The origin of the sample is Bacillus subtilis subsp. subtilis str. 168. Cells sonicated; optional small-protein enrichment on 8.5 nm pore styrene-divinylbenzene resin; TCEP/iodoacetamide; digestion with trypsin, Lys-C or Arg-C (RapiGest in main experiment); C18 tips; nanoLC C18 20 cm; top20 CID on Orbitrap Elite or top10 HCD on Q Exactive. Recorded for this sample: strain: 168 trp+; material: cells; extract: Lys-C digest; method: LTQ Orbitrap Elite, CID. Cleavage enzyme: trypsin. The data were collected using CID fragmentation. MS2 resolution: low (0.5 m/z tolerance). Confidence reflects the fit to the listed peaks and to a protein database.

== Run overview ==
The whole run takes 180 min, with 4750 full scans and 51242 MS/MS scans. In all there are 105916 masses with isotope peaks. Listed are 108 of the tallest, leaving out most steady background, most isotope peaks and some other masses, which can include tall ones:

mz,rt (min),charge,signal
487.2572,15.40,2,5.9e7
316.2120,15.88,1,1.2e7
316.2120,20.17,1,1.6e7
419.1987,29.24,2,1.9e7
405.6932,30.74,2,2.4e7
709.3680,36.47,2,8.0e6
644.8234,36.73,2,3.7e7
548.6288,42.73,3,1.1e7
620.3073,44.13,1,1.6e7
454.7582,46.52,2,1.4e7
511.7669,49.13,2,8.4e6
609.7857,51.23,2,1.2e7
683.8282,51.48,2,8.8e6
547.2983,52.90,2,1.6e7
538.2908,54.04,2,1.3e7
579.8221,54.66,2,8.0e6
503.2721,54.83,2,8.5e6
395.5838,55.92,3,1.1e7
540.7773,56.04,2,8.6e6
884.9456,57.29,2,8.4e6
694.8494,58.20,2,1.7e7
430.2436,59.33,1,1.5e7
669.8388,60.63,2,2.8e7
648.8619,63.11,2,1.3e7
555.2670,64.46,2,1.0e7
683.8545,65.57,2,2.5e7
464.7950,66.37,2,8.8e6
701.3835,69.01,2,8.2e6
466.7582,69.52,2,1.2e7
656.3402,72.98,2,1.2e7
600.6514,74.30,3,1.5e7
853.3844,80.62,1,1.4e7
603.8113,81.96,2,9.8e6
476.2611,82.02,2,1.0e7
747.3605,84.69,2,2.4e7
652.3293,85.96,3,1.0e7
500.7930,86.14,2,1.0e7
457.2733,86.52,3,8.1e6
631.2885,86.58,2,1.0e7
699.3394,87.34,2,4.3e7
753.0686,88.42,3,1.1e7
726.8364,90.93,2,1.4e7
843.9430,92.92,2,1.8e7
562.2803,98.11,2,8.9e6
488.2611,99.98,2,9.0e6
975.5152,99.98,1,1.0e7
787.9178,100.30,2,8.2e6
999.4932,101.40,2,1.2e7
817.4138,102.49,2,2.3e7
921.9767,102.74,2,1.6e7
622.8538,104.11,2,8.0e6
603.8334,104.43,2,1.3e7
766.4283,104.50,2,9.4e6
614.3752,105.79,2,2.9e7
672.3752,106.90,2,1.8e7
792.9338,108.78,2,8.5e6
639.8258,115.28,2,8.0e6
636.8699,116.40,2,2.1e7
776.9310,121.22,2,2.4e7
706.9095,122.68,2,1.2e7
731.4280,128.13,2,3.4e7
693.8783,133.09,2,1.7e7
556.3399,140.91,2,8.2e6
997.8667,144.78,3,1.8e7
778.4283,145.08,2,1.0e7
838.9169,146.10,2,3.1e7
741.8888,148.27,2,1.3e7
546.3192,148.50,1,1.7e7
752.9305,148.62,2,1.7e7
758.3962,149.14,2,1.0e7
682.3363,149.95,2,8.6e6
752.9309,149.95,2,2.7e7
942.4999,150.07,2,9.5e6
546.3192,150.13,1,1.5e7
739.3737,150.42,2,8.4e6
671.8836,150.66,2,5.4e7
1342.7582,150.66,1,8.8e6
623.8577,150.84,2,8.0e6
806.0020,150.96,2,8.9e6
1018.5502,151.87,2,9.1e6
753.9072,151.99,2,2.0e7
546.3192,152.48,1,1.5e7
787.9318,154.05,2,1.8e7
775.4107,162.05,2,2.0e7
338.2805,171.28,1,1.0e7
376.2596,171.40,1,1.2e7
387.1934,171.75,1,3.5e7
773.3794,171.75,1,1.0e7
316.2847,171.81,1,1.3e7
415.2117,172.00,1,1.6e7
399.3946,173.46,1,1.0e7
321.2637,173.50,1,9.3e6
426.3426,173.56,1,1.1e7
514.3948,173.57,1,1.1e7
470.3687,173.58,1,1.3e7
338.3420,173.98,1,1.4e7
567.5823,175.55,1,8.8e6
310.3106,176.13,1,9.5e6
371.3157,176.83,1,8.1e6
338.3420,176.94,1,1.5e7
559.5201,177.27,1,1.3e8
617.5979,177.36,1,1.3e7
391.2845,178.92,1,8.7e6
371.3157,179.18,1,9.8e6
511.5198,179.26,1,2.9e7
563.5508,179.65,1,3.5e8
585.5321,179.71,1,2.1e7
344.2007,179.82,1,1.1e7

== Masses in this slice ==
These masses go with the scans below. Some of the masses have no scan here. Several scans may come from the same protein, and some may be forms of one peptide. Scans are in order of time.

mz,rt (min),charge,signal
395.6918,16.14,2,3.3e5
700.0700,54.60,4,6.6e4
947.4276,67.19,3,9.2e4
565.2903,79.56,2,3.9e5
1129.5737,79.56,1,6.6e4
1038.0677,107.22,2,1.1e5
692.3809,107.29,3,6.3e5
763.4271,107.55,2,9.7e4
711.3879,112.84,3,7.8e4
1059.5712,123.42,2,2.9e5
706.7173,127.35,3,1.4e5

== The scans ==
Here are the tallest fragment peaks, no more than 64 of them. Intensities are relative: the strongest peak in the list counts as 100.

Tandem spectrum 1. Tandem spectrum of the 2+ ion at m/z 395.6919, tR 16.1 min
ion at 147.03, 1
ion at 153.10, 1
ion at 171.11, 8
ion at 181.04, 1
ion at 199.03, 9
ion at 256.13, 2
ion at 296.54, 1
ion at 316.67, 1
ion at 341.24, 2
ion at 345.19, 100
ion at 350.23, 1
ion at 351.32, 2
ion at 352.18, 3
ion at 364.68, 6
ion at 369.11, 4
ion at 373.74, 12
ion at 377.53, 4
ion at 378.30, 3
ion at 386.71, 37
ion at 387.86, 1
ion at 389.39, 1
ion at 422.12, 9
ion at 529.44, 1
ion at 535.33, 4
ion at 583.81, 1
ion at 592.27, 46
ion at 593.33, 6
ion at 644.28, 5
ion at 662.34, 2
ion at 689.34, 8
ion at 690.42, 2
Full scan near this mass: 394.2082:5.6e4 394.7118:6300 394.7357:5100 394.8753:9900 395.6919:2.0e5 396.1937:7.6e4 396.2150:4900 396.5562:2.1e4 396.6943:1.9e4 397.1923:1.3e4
Candidate: TPGIC[+57.0215]DK
Match confidence: 0.99
Also possible: none found
Fragment assignments:
ion at 147.03, 1 "unassigned"
ion at 153.10, 1 "unassigned"
ion at 171.11, 8 "a2"
ion at 181.04, 1 "unassigned"
ion at 199.03, 9 "b2"
ion at 256.13, 2 "unassigned"
ion at 296.54, 1 "unassigned"
ion at 316.67, 1 "unassigned"
ion at 341.24, 2 "unassigned"
ion at 345.19, 100 "y6(2+)"
ion at 350.23, 1 "unassigned"
ion at 351.32, 2 "b4-H2O"
ion at 352.18, 3 "b4-NH3"
ion at 364.68, 6 "unassigned"
ion at 369.11, 4 "b4"
ion at 373.74, 12 "unassigned"
ion at 377.53, 4 "unassigned"
ion at 378.30, 3 "unassigned"
ion at 386.71, 37 "prec-H2O(2+)"
ion at 387.86, 1 "unassigned"
ion at 389.39, 1 "unassigned"
ion at 422.12, 9 "y3"
ion at 529.44, 1 "unassigned"
ion at 535.33, 4 "y4"
ion at 583.81, 1 "unassigned"
ion at 592.27, 46 "y5"
ion at 593.33, 6 "y5 isotope"
ion at 644.28, 5 "b6"
ion at 662.34, 2 "unassigned"
ion at 689.34, 8 "y6"
ion at 690.42, 2 "y6 isotope"

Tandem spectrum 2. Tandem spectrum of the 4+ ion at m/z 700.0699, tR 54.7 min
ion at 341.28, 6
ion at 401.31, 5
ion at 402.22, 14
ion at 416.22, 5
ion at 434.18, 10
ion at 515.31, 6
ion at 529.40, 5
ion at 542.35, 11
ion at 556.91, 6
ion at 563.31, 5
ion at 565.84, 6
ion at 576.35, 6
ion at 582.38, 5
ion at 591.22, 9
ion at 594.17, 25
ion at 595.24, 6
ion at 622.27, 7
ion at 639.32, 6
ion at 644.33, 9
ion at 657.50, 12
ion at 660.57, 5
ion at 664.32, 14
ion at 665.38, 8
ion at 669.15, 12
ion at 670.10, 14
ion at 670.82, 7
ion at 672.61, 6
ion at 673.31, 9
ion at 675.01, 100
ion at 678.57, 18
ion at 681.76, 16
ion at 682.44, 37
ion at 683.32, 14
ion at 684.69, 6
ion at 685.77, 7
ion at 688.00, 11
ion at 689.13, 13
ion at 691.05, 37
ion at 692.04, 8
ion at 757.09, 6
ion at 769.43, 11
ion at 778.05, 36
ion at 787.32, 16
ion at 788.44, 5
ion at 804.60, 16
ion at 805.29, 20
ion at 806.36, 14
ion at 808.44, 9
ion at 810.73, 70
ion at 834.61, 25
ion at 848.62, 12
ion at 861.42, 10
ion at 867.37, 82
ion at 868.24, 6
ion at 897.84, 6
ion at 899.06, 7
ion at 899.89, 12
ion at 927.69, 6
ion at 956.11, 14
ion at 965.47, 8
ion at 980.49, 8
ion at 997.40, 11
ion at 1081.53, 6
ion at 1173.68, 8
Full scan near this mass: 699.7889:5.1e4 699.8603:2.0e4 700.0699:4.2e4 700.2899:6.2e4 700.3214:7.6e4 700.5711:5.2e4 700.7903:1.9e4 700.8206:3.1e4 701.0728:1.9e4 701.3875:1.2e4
Candidate: TPGIC[+57.0215]DKDGGELYQRADDNEETVSK
Match confidence: 0.99
Also possible: none found
Fragment assignments:
ion at 341.28, 6 "unassigned"
ion at 401.31, 5 "unassigned"
ion at 402.22, 14 "unassigned"
ion at 416.22, 5 "y4-H2O"
ion at 434.18, 10 "y4"
ion at 515.31, 6 "unassigned"
ion at 529.40, 5 "b5"
ion at 542.35, 11 "unassigned"
ion at 556.91, 6 "unassigned"
ion at 563.31, 5 "y5"
ion at 565.84, 6 "b11(2+)"
ion at 576.35, 6 "unassigned"
ion at 582.38, 5 "unassigned"
ion at 591.22, 9 "unassigned"
ion at 594.17, 25 "unassigned"
ion at 595.24, 6 "unassigned"
ion at 622.27, 7 "b12(2+)"
ion at 639.32, 6 "unassigned"
ion at 644.33, 9 "b6"
ion at 657.50, 12 "unassigned"
ion at 660.57, 5 "unassigned"
ion at 664.32, 14 "unassigned"
ion at 665.38, 8 "unassigned"
ion at 669.15, 12 "unassigned"
ion at 670.10, 14 "unassigned"
ion at 670.82, 7 "unassigned"
ion at 672.61, 6 "unassigned"
ion at 673.31, 9 "unassigned"
ion at 675.01, 100 "unassigned"
ion at 678.57, 18 "unassigned"
ion at 681.76, 16 "unassigned"
ion at 682.44, 37 "unassigned"
ion at 683.32, 14 "unassigned"
ion at 684.69, 6 "unassigned"
ion at 685.77, 7 "unassigned"
ion at 688.00, 11 "unassigned"
ion at 689.13, 13 "unassigned"
ion at 691.05, 37 "unassigned"
ion at 692.04, 8 "unassigned"
ion at 757.09, 6 "unassigned"
ion at 769.43, 11 "unassigned"
ion at 778.05, 36 "y13(2+)"
ion at 787.32, 16 "unassigned"
ion at 788.44, 5 "unassigned"
ion at 804.60, 16 "unassigned"
ion at 805.29, 20 "unassigned"
ion at 806.36, 14 "unassigned"
ion at 808.44, 9 "unassigned"
ion at 810.73, 70 "y21(3+)"
ion at 834.61, 25 "y14(2+)"
ion at 848.62, 12 "unassigned"
ion at 861.42, 10 "unassigned"
ion at 867.37, 82 "y23(3+)"
ion at 868.24, 6 "unassigned"
ion at 897.84, 6 "unassigned"
ion at 899.06, 7 "y15(2+)"
ion at 899.89, 12 "unassigned"
ion at 927.69, 6 "y16(2+)"
ion at 956.11, 14 "y17(2+)"
ion at 965.47, 8 "unassigned"
ion at 980.49, 8 "unassigned"
ion at 997.40, 11 "unassigned"
ion at 1081.53, 6 "unassigned"
ion at 1173.68, 8 "b21-H2O(2+)"

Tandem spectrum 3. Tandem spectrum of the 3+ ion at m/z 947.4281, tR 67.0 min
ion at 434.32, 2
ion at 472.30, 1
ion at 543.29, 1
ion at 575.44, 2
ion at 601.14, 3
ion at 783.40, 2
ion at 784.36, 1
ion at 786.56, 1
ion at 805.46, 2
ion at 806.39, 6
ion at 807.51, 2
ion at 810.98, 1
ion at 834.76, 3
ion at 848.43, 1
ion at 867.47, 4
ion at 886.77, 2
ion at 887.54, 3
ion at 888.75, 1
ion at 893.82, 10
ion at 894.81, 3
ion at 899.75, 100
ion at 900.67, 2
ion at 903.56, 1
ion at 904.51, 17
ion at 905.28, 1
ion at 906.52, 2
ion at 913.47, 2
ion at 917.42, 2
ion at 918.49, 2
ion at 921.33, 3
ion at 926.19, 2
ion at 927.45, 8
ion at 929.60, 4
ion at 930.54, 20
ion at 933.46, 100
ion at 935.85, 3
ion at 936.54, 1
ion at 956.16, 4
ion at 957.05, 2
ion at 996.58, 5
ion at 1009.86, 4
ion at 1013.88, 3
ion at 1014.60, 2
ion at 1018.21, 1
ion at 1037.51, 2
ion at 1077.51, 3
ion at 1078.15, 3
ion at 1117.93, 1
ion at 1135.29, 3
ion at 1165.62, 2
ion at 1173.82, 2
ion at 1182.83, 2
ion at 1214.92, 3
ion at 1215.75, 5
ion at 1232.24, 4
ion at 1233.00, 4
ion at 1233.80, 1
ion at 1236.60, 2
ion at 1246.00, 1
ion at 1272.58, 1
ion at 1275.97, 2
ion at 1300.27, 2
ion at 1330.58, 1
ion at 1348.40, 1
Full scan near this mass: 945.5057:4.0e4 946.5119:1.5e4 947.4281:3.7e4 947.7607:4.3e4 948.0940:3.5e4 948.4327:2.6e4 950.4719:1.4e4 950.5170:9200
Candidate: [+43.0058]-TPGIC[+57.0215]DKDGGELYQRADDNEETVSK
Match confidence: 0.85
Also possible: something else 0.15
Fragment assignments:
ion at 434.32, 2 "unassigned"
ion at 472.30, 1 "unassigned"
ion at 543.29, 1 "unassigned"
ion at 575.44, 2 "unassigned"
ion at 601.14, 3 "unassigned"
ion at 783.40, 2 "unassigned"
ion at 784.36, 1 "unassigned"
ion at 786.56, 1 "unassigned"
ion at 805.46, 2 "unassigned"
ion at 806.39, 6 "y7"
ion at 807.51, 2 "y7 isotope"
ion at 810.98, 1 "unassigned"
ion at 834.76, 3 "unassigned"
ion at 848.43, 1 "unassigned"
ion at 867.47, 4 "unassigned"
ion at 886.77, 2 "unassigned"
ion at 887.54, 3 "unassigned"
ion at 888.75, 1 "unassigned"
ion at 893.82, 10 "unassigned"
ion at 894.81, 3 "unassigned"
ion at 899.75, 100 "y24(3+)"
ion at 900.67, 2 "unassigned"
ion at 903.56, 1 "unassigned"
ion at 904.51, 17 "y8-NH3"
ion at 905.28, 1 "unassigned"
ion at 906.52, 2 "unassigned"
ion at 913.47, 2 "unassigned"
ion at 917.42, 2 "unassigned"
ion at 918.49, 2 "unassigned"
ion at 921.33, 3 "y8"
ion at 926.19, 2 "unassigned"
ion at 927.45, 8 "y16(2+)"
ion at 929.60, 4 "unassigned"
ion at 930.54, 20 "b8"
ion at 933.46, 100 "unassigned"
ion at 935.85, 3 "unassigned"
ion at 936.54, 1 "unassigned"
ion at 956.16, 4 "y17(2+)"
ion at 957.05, 2 "unassigned"
ion at 996.58, 5 "unassigned"
ion at 1009.86, 4 "unassigned"
ion at 1013.88, 3 "unassigned"
ion at 1014.60, 2 "unassigned"
ion at 1018.21, 1 "unassigned"
ion at 1037.51, 2 "unassigned"
ion at 1077.51, 3 "y19(2+)"
ion at 1078.15, 3 "unassigned"
ion at 1117.93, 1 "unassigned"
ion at 1135.29, 3 "y20(2+)"
ion at 1165.62, 2 "unassigned"
ion at 1173.82, 2 "unassigned"
ion at 1182.83, 2 "unassigned"
ion at 1214.92, 3 "y21(2+)"
ion at 1215.75, 5 "unassigned"
ion at 1232.24, 4 "unassigned"
ion at 1233.00, 4 "unassigned"
ion at 1233.80, 1 "unassigned"
ion at 1236.60, 2 "unassigned"
ion at 1246.00, 1 "unassigned"
ion at 1272.58, 1 "unassigned"
ion at 1275.97, 2 "unassigned"
ion at 1300.27, 2 "unassigned"
ion at 1330.58, 1 "unassigned"
ion at 1348.40, 1 "unassigned"

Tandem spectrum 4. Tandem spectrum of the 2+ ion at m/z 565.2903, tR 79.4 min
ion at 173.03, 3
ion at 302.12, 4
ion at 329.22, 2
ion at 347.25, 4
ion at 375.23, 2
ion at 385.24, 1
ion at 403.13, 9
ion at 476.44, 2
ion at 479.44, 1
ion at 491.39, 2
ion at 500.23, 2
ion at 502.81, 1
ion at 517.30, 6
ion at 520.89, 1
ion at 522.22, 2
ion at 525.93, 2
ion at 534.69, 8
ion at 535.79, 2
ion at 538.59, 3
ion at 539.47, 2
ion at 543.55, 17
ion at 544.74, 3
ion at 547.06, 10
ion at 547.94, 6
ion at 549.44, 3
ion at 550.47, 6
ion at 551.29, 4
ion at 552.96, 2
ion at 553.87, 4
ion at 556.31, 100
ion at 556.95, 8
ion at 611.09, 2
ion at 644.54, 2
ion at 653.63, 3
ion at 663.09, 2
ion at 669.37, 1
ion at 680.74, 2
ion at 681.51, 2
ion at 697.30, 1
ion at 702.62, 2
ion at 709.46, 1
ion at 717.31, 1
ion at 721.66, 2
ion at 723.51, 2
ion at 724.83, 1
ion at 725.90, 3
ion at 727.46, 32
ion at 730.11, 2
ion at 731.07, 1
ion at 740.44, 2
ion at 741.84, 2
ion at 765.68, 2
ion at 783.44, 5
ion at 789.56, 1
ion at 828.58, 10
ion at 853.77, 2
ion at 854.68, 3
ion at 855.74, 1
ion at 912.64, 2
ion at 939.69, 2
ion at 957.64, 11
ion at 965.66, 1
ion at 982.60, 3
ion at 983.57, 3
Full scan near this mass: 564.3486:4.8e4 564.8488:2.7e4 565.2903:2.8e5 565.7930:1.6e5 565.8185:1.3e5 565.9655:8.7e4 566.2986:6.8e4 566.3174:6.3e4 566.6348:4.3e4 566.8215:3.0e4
Candidate: [+43.0058]-EETPLGLEAK
Match confidence: 0.85
Also possible: something else 0.15
Fragment assignments:
ion at 173.03, 3 "b1"
ion at 302.12, 4 "b2"
ion at 329.22, 2 "unassigned"
ion at 347.25, 4 "y3"
ion at 375.23, 2 "a3"
ion at 385.24, 1 "unassigned"
ion at 403.13, 9 "b3"
ion at 476.44, 2 "unassigned"
ion at 479.44, 1 "unassigned"
ion at 491.39, 2 "unassigned"
ion at 500.23, 2 "unassigned"
ion at 502.81, 1 "unassigned"
ion at 517.30, 6 "y5"
ion at 520.89, 1 "unassigned"
ion at 522.22, 2 "unassigned"
ion at 525.93, 2 "unassigned"
ion at 534.69, 8 "unassigned"
ion at 535.79, 2 "unassigned"
ion at 538.59, 3 "unassigned"
ion at 539.47, 2 "unassigned"
ion at 543.55, 17 "unassigned"
ion at 544.74, 3 "unassigned"
ion at 547.06, 10 "unassigned"
ion at 547.94, 6 "unassigned"
ion at 549.44, 3 "unassigned"
ion at 550.47, 6 "unassigned"
ion at 551.29, 4 "unassigned"
ion at 552.96, 2 "unassigned"
ion at 553.87, 4 "unassigned"
ion at 556.31, 100 "prec-H2O(2+)"
ion at 556.95, 8 "unassigned"
ion at 611.09, 2 "unassigned"
ion at 644.54, 2 "unassigned"
ion at 653.63, 3 "unassigned"
ion at 663.09, 2 "unassigned"
ion at 669.37, 1 "unassigned"
ion at 680.74, 2 "unassigned"
ion at 681.51, 2 "unassigned"
ion at 697.30, 1 "unassigned"
ion at 702.62, 2 "unassigned"
ion at 709.46, 1 "unassigned"
ion at 717.31, 1 "unassigned"
ion at 721.66, 2 "unassigned"
ion at 723.51, 2 "unassigned"
ion at 724.83, 1 "unassigned"
ion at 725.90, 3 "unassigned"
ion at 727.46, 32 "y7"
ion at 730.11, 2 "unassigned"
ion at 731.07, 1 "unassigned"
ion at 740.44, 2 "unassigned"
ion at 741.84, 2 "unassigned"
ion at 765.68, 2 "unassigned"
ion at 783.44, 5 "b7"
ion at 789.56, 1 "unassigned"
ion at 828.58, 10 "y8"
ion at 853.77, 2 "unassigned"
ion at 854.68, 3 "unassigned"
ion at 855.74, 1 "unassigned"
ion at 912.64, 2 "unassigned"
ion at 939.69, 2 "unassigned"
ion at 957.64, 11 "y9"
ion at 965.66, 1 "unassigned"
ion at 982.60, 3 "unassigned"
ion at 983.57, 3 "unassigned"

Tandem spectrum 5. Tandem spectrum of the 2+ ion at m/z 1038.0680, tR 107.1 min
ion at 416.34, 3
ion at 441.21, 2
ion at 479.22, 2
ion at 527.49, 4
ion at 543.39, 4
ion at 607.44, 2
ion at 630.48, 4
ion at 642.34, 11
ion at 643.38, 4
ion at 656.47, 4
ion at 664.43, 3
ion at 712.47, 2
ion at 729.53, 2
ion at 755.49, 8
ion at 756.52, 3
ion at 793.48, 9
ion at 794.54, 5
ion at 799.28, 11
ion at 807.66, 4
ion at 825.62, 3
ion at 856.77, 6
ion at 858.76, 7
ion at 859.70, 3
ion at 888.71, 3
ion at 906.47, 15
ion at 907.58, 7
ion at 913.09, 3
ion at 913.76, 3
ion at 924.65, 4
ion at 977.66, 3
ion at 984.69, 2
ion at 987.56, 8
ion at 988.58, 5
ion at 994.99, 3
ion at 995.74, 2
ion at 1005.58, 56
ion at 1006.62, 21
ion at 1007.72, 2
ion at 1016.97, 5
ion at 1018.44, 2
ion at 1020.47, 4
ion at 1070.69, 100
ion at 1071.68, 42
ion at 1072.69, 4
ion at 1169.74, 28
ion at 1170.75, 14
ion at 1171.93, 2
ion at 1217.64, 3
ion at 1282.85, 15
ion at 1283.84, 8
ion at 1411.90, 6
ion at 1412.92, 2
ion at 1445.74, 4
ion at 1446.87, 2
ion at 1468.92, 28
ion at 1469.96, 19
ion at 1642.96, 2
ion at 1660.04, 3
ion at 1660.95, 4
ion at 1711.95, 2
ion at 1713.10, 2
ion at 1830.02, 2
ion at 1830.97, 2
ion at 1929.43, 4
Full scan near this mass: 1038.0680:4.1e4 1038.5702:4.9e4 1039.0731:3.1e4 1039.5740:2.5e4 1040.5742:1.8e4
Candidate: SYIDKGELVPDEVTIGIVK
Match confidence: 0.99
Also possible: none found
Fragment assignments:
ion at 416.34, 3 "y4"
ion at 441.21, 2 "unassigned"
ion at 479.22, 2 "b4"
ion at 527.49, 4 "unassigned"
ion at 543.39, 4 "unassigned"
ion at 607.44, 2 "b5"
ion at 630.48, 4 "y6"
ion at 642.34, 11 "y12(2+)"
ion at 643.38, 4 "unassigned"
ion at 656.47, 4 "unassigned"
ion at 664.43, 3 "b6"
ion at 712.47, 2 "y7-NH3"
ion at 729.53, 2 "y7"
ion at 755.49, 8 "unassigned"
ion at 756.52, 3 "unassigned"
ion at 793.48, 9 "b7"
ion at 794.54, 5 "b7 isotope"
ion at 799.28, 11 "y15(2+)"
ion at 807.66, 4 "unassigned"
ion at 825.62, 3 "unassigned"
ion at 856.77, 6 "y16(2+)"
ion at 858.76, 7 "y8"
ion at 859.70, 3 "y8 isotope"
ion at 888.71, 3 "unassigned"
ion at 906.47, 15 "b8"
ion at 907.58, 7 "b8 isotope"
ion at 913.09, 3 "y17(2+)"
ion at 913.76, 3 "unassigned"
ion at 924.65, 4 "unassigned"
ion at 977.66, 3 "a9"
ion at 984.69, 2 "unassigned"
ion at 987.56, 8 "b9-H2O"
ion at 988.58, 5 "unassigned"
ion at 994.99, 3 "unassigned"
ion at 995.74, 2 "unassigned"
ion at 1005.58, 56 "b9"
ion at 1006.62, 21 "b9 isotope"
ion at 1007.72, 2 "unassigned"
ion at 1016.97, 5 "unassigned"
ion at 1018.44, 2 "unassigned"
ion at 1020.47, 4 "unassigned"
ion at 1070.69, 100 "y10"
ion at 1071.68, 42 "y10 isotope"
ion at 1072.69, 4 "unassigned"
ion at 1169.74, 28 "y11"
ion at 1170.75, 14 "y11 isotope"
ion at 1171.93, 2 "unassigned"
ion at 1217.64, 3 "b11"
ion at 1282.85, 15 "y12"
ion at 1283.84, 8 "y12 isotope"
ion at 1411.90, 6 "y13"
ion at 1412.92, 2 "y13 isotope"
ion at 1445.74, 4 "b13"
ion at 1446.87, 2 "b13 isotope"
ion at 1468.92, 28 "y14"
ion at 1469.96, 19 "y14 isotope"
ion at 1642.96, 2 "b15-NH3"
ion at 1660.04, 3 "b15"
ion at 1660.95, 4 "b15 isotope"
ion at 1711.95, 2 "y16"
ion at 1713.10, 2 "y16 isotope"
ion at 1830.02, 2 "b17"
ion at 1830.97, 2 "b17 isotope"
ion at 1929.43, 4 "unassigned"

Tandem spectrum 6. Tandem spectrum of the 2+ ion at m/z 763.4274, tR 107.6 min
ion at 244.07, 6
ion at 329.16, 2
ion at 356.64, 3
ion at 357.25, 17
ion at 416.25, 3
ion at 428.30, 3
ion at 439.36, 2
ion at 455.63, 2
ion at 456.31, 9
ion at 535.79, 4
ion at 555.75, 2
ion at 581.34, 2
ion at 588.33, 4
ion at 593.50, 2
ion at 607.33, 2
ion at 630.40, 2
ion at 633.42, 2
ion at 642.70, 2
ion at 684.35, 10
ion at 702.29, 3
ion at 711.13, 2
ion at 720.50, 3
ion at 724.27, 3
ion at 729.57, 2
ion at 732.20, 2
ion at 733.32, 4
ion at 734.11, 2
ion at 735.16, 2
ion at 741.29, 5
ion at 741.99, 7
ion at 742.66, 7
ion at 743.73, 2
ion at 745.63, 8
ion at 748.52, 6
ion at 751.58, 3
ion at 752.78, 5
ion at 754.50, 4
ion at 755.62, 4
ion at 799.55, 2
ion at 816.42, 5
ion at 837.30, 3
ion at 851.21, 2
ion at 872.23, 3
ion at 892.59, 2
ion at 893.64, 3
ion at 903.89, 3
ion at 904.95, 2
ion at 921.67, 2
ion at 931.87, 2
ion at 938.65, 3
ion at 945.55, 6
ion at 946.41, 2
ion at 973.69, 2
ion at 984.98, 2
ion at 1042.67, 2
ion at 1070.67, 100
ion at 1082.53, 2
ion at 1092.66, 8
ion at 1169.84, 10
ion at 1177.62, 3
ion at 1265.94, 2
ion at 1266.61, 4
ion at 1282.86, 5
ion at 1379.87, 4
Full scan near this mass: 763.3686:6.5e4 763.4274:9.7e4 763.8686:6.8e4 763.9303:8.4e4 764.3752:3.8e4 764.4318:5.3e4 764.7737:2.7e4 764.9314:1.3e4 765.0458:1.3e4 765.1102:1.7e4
Compared with scan 5, this peptide measures about 549.28 Da lighter. The peaks in common include that scan's y4, y6, y7, y10, y11 and y12. Moved by the same mass: scan 5's b7 to 244.07 (b2 here), b8 to 357.25 (b3 here), b9 to 456.31 (b4 here).
Candidate: [+57.0215]-GELVPDEVTIGIVK
Match confidence: 0.70
Also possible: something else 0.30
Fragment assignments:
ion at 244.07, 6 "b2"
ion at 329.16, 2 "a3"
ion at 356.64, 3 "unassigned"
ion at 357.25, 17 "b3"
ion at 416.25, 3 "y4"
ion at 428.30, 3 "a4"
ion at 439.36, 2 "unassigned"
ion at 455.63, 2 "unassigned"
ion at 456.31, 9 "b4"
ion at 535.79, 4 "unassigned"
ion at 555.75, 2 "unassigned"
ion at 581.34, 2 "unassigned"
ion at 588.33, 4 "unassigned"
ion at 593.50, 2 "unassigned"
ion at 607.33, 2 "unassigned"
ion at 630.40, 2 "y6"
ion at 633.42, 2 "unassigned"
ion at 642.70, 2 "unassigned"
ion at 684.35, 10 "unassigned"
ion at 702.29, 3 "unassigned"
ion at 711.13, 2 "unassigned"
ion at 720.50, 3 "unassigned"
ion at 724.27, 3 "unassigned"
ion at 729.57, 2 "y7"
ion at 732.20, 2 "unassigned"
ion at 733.32, 4 "unassigned"
ion at 734.11, 2 "unassigned"
ion at 735.16, 2 "unassigned"
ion at 741.29, 5 "unassigned"
ion at 741.99, 7 "unassigned"
ion at 742.66, 7 "unassigned"
ion at 743.73, 2 "unassigned"
ion at 745.63, 8 "unassigned"
ion at 748.52, 6 "unassigned"
ion at 751.58, 3 "unassigned"
ion at 752.78, 5 "unassigned"
ion at 754.50, 4 "prec-H2O(2+)"
ion at 755.62, 4 "unassigned"
ion at 799.55, 2 "unassigned"
ion at 816.42, 5 "unassigned"
ion at 837.30, 3 "unassigned"
ion at 851.21, 2 "unassigned"
ion at 872.23, 3 "unassigned"
ion at 892.59, 2 "unassigned"
ion at 893.64, 3 "unassigned"
ion at 903.89, 3 "unassigned"
ion at 904.95, 2 "unassigned"
ion at 921.67, 2 "unassigned"
ion at 931.87, 2 "unassigned"
ion at 938.65, 3 "unassigned"
ion at 945.55, 6 "unassigned"
ion at 946.41, 2 "unassigned"
ion at 973.69, 2 "y9"
ion at 984.98, 2 "unassigned"
ion at 1042.67, 2 "unassigned"
ion at 1070.67, 100 "y10"
ion at 1082.53, 2 "unassigned"
ion at 1092.66, 8 "b10-H2O"
ion at 1169.84, 10 "y11"
ion at 1177.62, 3 "unassigned"
ion at 1265.94, 2 "unassigned"
ion at 1266.61, 4 "unassigned"
ion at 1282.86, 5 "y12"
ion at 1379.87, 4 "b13"

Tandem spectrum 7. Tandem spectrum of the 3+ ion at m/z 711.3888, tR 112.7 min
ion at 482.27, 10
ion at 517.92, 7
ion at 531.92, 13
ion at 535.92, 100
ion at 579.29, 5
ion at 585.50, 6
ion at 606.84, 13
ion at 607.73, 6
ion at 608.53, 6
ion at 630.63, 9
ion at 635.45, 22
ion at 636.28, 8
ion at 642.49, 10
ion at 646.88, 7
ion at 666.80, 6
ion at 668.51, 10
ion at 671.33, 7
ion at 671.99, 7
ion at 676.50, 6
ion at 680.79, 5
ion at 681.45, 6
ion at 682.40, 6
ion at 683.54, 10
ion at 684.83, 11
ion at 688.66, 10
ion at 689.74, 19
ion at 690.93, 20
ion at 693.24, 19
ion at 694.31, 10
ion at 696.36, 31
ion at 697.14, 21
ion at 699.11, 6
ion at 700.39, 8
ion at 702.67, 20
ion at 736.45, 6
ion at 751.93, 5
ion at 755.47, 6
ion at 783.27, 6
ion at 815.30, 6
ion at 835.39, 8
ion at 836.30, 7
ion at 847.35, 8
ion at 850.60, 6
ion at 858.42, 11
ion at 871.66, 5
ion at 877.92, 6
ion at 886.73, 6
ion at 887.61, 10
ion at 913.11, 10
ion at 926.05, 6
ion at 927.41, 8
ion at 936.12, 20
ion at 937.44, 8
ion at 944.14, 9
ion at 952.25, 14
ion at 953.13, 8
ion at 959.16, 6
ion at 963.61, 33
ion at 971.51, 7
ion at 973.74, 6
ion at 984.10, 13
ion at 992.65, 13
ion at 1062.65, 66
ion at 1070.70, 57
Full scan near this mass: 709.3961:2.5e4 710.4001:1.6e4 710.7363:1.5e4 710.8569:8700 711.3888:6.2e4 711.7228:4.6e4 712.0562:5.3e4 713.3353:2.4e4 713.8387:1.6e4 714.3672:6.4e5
Against scan 5, this peptide measures about 57.02 Da heavier. The peaks in common include scan 5's y6, y8, y10 and y17(2+). Moved by the same mass: that scan's b8 to 963.61, b9 to 1062.65.
Candidate: [+57.0215]-SYIDKGELVPDEVTIGIVK
Match confidence: 0.55
Also possible: SYIDKGE[+57.0215]LVPDEVTIGIVK 0.05; something else 0.40
The doubt is over which residue is modified.
Fragment assignments, assuming the first:
ion at 482.27, 10 "b8(2+)"
ion at 517.92, 7 "unassigned"
ion at 531.92, 13 "b9(2+)"
ion at 535.92, 100 "y10(2+)"
ion at 579.29, 5 "unassigned"
ion at 585.50, 6 "y11(2+)"
ion at 606.84, 13 "unassigned"
ion at 607.73, 6 "unassigned"
ion at 608.53, 6 "unassigned"
ion at 630.63, 9 "y6"
ion at 635.45, 22 "unassigned"
ion at 636.28, 8 "unassigned"
ion at 642.49, 10 "unassigned"
ion at 646.88, 7 "unassigned"
ion at 666.80, 6 "unassigned"
ion at 668.51, 10 "unassigned"
ion at 671.33, 7 "unassigned"
ion at 671.99, 7 "unassigned"
ion at 676.50, 6 "unassigned"
ion at 680.79, 5 "unassigned"
ion at 681.45, 6 "unassigned"
ion at 682.40, 6 "unassigned"
ion at 683.54, 10 "unassigned"
ion at 684.83, 11 "unassigned"
ion at 688.66, 10 "unassigned"
ion at 689.74, 19 "unassigned"
ion at 690.93, 20 "unassigned"
ion at 693.24, 19 "unassigned"
ion at 694.31, 10 "unassigned"
ion at 696.36, 31 "unassigned"
ion at 697.14, 21 "unassigned"
ion at 699.11, 6 "unassigned"
ion at 700.39, 8 "unassigned"
ion at 702.67, 20 "b12(2+)"
ion at 736.45, 6 "unassigned"
ion at 751.93, 5 "b13(2+)"
ion at 755.47, 6 "unassigned"
ion at 783.27, 6 "unassigned"
ion at 815.30, 6 "unassigned"
ion at 835.39, 8 "unassigned"
ion at 836.30, 7 "unassigned"
ion at 847.35, 8 "unassigned"
ion at 850.60, 6 "unassigned"
ion at 858.42, 11 "y8"
ion at 871.66, 5 "unassigned"
ion at 877.92, 6 "unassigned"
ion at 886.73, 6 "unassigned"
ion at 887.61, 10 "b16(2+)"
ion at 913.11, 10 "y17(2+)"
ion at 926.05, 6 "unassigned"
ion at 927.41, 8 "unassigned"
ion at 936.12, 20 "unassigned"
ion at 937.44, 8 "unassigned"
ion at 944.14, 9 "b17(2+)"
ion at 952.25, 14 "unassigned"
ion at 953.13, 8 "unassigned"
ion at 959.16, 6 "unassigned"
ion at 963.61, 33 "b8"
ion at 971.51, 7 "unassigned"
ion at 973.74, 6 "y9"
ion at 984.10, 13 "unassigned"
ion at 992.65, 13 "unassigned"
ion at 1062.65, 66 "b9"
ion at 1070.70, 57 "y10"

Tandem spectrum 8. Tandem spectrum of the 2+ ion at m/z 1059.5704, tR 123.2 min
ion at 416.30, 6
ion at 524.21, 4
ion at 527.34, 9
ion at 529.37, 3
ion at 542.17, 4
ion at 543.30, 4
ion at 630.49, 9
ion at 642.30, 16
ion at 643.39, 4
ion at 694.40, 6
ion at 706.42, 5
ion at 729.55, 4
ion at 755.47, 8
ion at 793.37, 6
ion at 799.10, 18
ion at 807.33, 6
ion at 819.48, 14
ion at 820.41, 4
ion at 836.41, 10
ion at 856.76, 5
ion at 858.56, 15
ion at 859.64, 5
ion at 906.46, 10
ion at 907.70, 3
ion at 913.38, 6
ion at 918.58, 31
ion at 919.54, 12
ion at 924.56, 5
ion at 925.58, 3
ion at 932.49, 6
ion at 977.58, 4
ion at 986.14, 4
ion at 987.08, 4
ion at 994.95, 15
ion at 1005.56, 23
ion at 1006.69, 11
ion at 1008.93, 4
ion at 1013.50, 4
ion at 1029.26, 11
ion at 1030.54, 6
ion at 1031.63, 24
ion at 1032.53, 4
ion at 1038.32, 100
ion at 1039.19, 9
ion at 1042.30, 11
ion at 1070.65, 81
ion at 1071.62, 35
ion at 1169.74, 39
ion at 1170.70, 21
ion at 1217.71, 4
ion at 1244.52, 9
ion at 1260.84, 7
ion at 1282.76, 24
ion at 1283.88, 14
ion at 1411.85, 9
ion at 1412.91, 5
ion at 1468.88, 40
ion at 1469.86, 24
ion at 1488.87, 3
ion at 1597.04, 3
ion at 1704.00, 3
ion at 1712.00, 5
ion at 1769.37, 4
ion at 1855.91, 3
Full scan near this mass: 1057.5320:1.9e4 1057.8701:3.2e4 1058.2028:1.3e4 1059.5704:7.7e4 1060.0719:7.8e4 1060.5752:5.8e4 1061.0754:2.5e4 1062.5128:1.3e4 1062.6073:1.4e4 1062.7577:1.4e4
Compared with scan 5, this peptide measures about 43.00 Da heavier. The peaks in common include that scan's y11, y12, y12(2+), y13, y14, y15(2+), y16 and y16(2+). Moved by the same mass: scan 5's b7 to 836.41, b11 to 1260.84, b13 to 1488.87.
Candidate: [+43.0058]-SYIDKGELVPDEVTIGIVK
Match confidence: 0.85
Also possible: something else 0.15
Fragment assignments:
ion at 416.30, 6 "y4"
ion at 524.21, 4 "unassigned"
ion at 527.34, 9 "unassigned"
ion at 529.37, 3 "y5"
ion at 542.17, 4 "unassigned"
ion at 543.30, 4 "unassigned"
ion at 630.49, 9 "y6"
ion at 642.30, 16 "y12(2+)"
ion at 643.39, 4 "unassigned"
ion at 694.40, 6 "unassigned"
ion at 706.42, 5 "y13(2+)"
ion at 729.55, 4 "y7"
ion at 755.47, 8 "unassigned"
ion at 793.37, 6 "unassigned"
ion at 799.10, 18 "y15(2+)"
ion at 807.33, 6 "unassigned"
ion at 819.48, 14 "b7-NH3"
ion at 820.41, 4 "b7-NH3 isotope"
ion at 836.41, 10 "b7"
ion at 856.76, 5 "y16(2+)"
ion at 858.56, 15 "y8"
ion at 859.64, 5 "y8 isotope"
ion at 906.46, 10 "unassigned"
ion at 907.70, 3 "unassigned"
ion at 913.38, 6 "unassigned"
ion at 918.58, 31 "unassigned"
ion at 919.54, 12 "unassigned"
ion at 924.56, 5 "unassigned"
ion at 925.58, 3 "unassigned"
ion at 932.49, 6 "b8-NH3"
ion at 977.58, 4 "unassigned"
ion at 986.14, 4 "unassigned"
ion at 987.08, 4 "unassigned"
ion at 994.95, 15 "y18(2+)"
ion at 1005.56, 23 "unassigned"
ion at 1006.69, 11 "unassigned"
ion at 1008.93, 4 "unassigned"
ion at 1013.50, 4 "unassigned"
ion at 1029.26, 11 "unassigned"
ion at 1030.54, 6 "b9-H2O"
ion at 1031.63, 24 "b9-NH3"
ion at 1032.53, 4 "b9-NH3 isotope"
ion at 1038.32, 100 "unassigned"
ion at 1039.19, 9 "unassigned"
ion at 1042.30, 11 "unassigned"
ion at 1070.65, 81 "y10"
ion at 1071.62, 35 "y10 isotope"
ion at 1169.74, 39 "y11"
ion at 1170.70, 21 "y11 isotope"
ion at 1217.71, 4 "unassigned"
ion at 1244.52, 9 "unassigned"
ion at 1260.84, 7 "b11"
ion at 1282.76, 24 "y12"
ion at 1283.88, 14 "y12 isotope"
ion at 1411.85, 9 "y13"
ion at 1412.91, 5 "y13 isotope"
ion at 1468.88, 40 "y14"
ion at 1469.86, 24 "y14 isotope"
ion at 1488.87, 3 "b13"
ion at 1597.04, 3 "y15"
ion at 1704.00, 3 "unassigned"
ion at 1712.00, 5 "y16"
ion at 1769.37, 4 "unassigned"
ion at 1855.91, 3 "b17-NH3"

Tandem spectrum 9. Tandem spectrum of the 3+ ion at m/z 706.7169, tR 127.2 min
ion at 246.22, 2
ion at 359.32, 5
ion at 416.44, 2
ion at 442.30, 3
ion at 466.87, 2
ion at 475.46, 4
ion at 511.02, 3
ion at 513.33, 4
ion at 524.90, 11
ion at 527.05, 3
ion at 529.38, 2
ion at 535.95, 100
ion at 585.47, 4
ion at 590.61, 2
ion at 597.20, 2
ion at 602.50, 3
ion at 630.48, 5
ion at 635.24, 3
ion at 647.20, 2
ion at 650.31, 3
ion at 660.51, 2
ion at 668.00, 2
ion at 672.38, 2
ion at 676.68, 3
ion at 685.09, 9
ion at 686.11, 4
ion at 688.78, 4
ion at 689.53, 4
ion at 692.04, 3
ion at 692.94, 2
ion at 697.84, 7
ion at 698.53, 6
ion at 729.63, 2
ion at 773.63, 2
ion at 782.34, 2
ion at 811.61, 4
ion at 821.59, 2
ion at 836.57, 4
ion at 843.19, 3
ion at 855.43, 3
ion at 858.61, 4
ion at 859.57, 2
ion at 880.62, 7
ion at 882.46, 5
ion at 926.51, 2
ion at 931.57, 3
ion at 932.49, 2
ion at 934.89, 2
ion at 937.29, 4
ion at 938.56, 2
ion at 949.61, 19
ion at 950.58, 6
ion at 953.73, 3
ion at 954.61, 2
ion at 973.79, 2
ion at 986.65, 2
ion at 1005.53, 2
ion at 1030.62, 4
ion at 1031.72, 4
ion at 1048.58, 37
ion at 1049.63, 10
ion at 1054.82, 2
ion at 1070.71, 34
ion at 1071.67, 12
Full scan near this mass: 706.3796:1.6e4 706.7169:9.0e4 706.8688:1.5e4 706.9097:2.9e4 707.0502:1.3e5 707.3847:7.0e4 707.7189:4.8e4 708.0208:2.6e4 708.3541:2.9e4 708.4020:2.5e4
Same neutral mass as scan 8, in a different charge state, but 4 min later. The peaks in common include scan 8's b7, y6, y7, y8 and y10.
Candidate: [+43.0058]-SYIDKGELVPDEVTIGIVK
Match confidence: 0.70
Also possible: SYIDK[+43.0058]GELVPDEVTIGIVK 0.15
The doubt is over which residue is modified.
Fragment assignments, assuming the first:
ion at 246.22, 2 "unassigned"
ion at 359.32, 5 "y3"
ion at 416.44, 2 "unassigned"
ion at 442.30, 3 "unassigned"
ion at 466.87, 2 "unassigned"
ion at 475.46, 4 "unassigned"
ion at 511.02, 3 "unassigned"
ion at 513.33, 4 "unassigned"
ion at 524.90, 11 "b9(2+)"
ion at 527.05, 3 "unassigned"
ion at 529.38, 2 "unassigned"
ion at 535.95, 100 "y10(2+)"
ion at 585.47, 4 "y11(2+)"
ion at 590.61, 2 "unassigned"
ion at 597.20, 2 "unassigned"
ion at 602.50, 3 "unassigned"
ion at 630.48, 5 "y6"
ion at 635.24, 3 "unassigned"
ion at 647.20, 2 "unassigned"
ion at 650.31, 3 "b5"
ion at 660.51, 2 "unassigned"
ion at 668.00, 2 "unassigned"
ion at 672.38, 2 "unassigned"
ion at 676.68, 3 "unassigned"
ion at 685.09, 9 "unassigned"
ion at 686.11, 4 "unassigned"
ion at 688.78, 4 "unassigned"
ion at 689.53, 4 "unassigned"
ion at 692.04, 3 "unassigned"
ion at 692.94, 2 "unassigned"
ion at 697.84, 7 "unassigned"
ion at 698.53, 6 "unassigned"
ion at 729.63, 2 "y7"
ion at 773.63, 2 "unassigned"
ion at 782.34, 2 "unassigned"
ion at 811.61, 4 "unassigned"
ion at 821.59, 2 "unassigned"
ion at 836.57, 4 "b7"
ion at 843.19, 3 "unassigned"
ion at 855.43, 3 "unassigned"
ion at 858.61, 4 "y8"
ion at 859.57, 2 "y8 isotope"
ion at 880.62, 7 "b16(2+)"
ion at 882.46, 5 "unassigned"
ion at 926.51, 2 "unassigned"
ion at 931.57, 3 "b8-H2O"
ion at 932.49, 2 "unassigned"
ion at 934.89, 2 "unassigned"
ion at 937.29, 4 "b17(2+)"
ion at 938.56, 2 "unassigned"
ion at 949.61, 19 "b8"
ion at 950.58, 6 "b8 isotope"
ion at 953.73, 3 "unassigned"
ion at 954.61, 2 "unassigned"
ion at 973.79, 2 "unassigned"
ion at 986.65, 2 "unassigned"
ion at 1005.53, 2 "unassigned"
ion at 1030.62, 4 "b9-H2O"
ion at 1031.72, 4 "unassigned"
ion at 1048.58, 37 "b9"
ion at 1049.63, 10 "b9 isotope"
ion at 1054.82, 2 "unassigned"
ion at 1070.71, 34 "y10"
ion at 1071.67, 12 "y10 isotope"

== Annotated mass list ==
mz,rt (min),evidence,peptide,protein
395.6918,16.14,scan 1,TPGIC[+57.0215]DK,adk
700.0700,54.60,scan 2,TPGIC[+57.0215]DKDGGELYQRADDNEETVSK,adk
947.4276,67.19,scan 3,[+43.0058]-TPGIC[+57.0215]DKDGGELYQRADDNEETVSK,adk
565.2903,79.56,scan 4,[+43.0058]-EETPLGLEAK,adk
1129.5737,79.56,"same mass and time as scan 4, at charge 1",[+43.0058]-EETPLGLEAK,adk
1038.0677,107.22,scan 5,SYIDKGELVPDEVTIGIVK,adk
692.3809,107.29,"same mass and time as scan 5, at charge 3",SYIDKGELVPDEVTIGIVK,adk
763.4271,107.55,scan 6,[+57.0215]-GELVPDEVTIGIVK (uncertain),"adk, if the peptide is right"
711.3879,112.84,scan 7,[+57.0215]-SYIDKGELVPDEVTIGIVK (uncertain),"adk, if the peptide is right"
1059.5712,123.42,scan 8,[+43.0058]-SYIDKGELVPDEVTIGIVK,adk
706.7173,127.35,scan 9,[+43.0058]-SYIDKGELVPDEVTIGIVK (site uncertain),adk

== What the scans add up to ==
- Scans 1, 2, 3, 4, 5, 8 and 9: 4 peptides of Adenylate kinase (adk, P16304). These scans cover residues 41-69 and 146-170 of its 217 residues. Scans 6 and 7 may belong here too.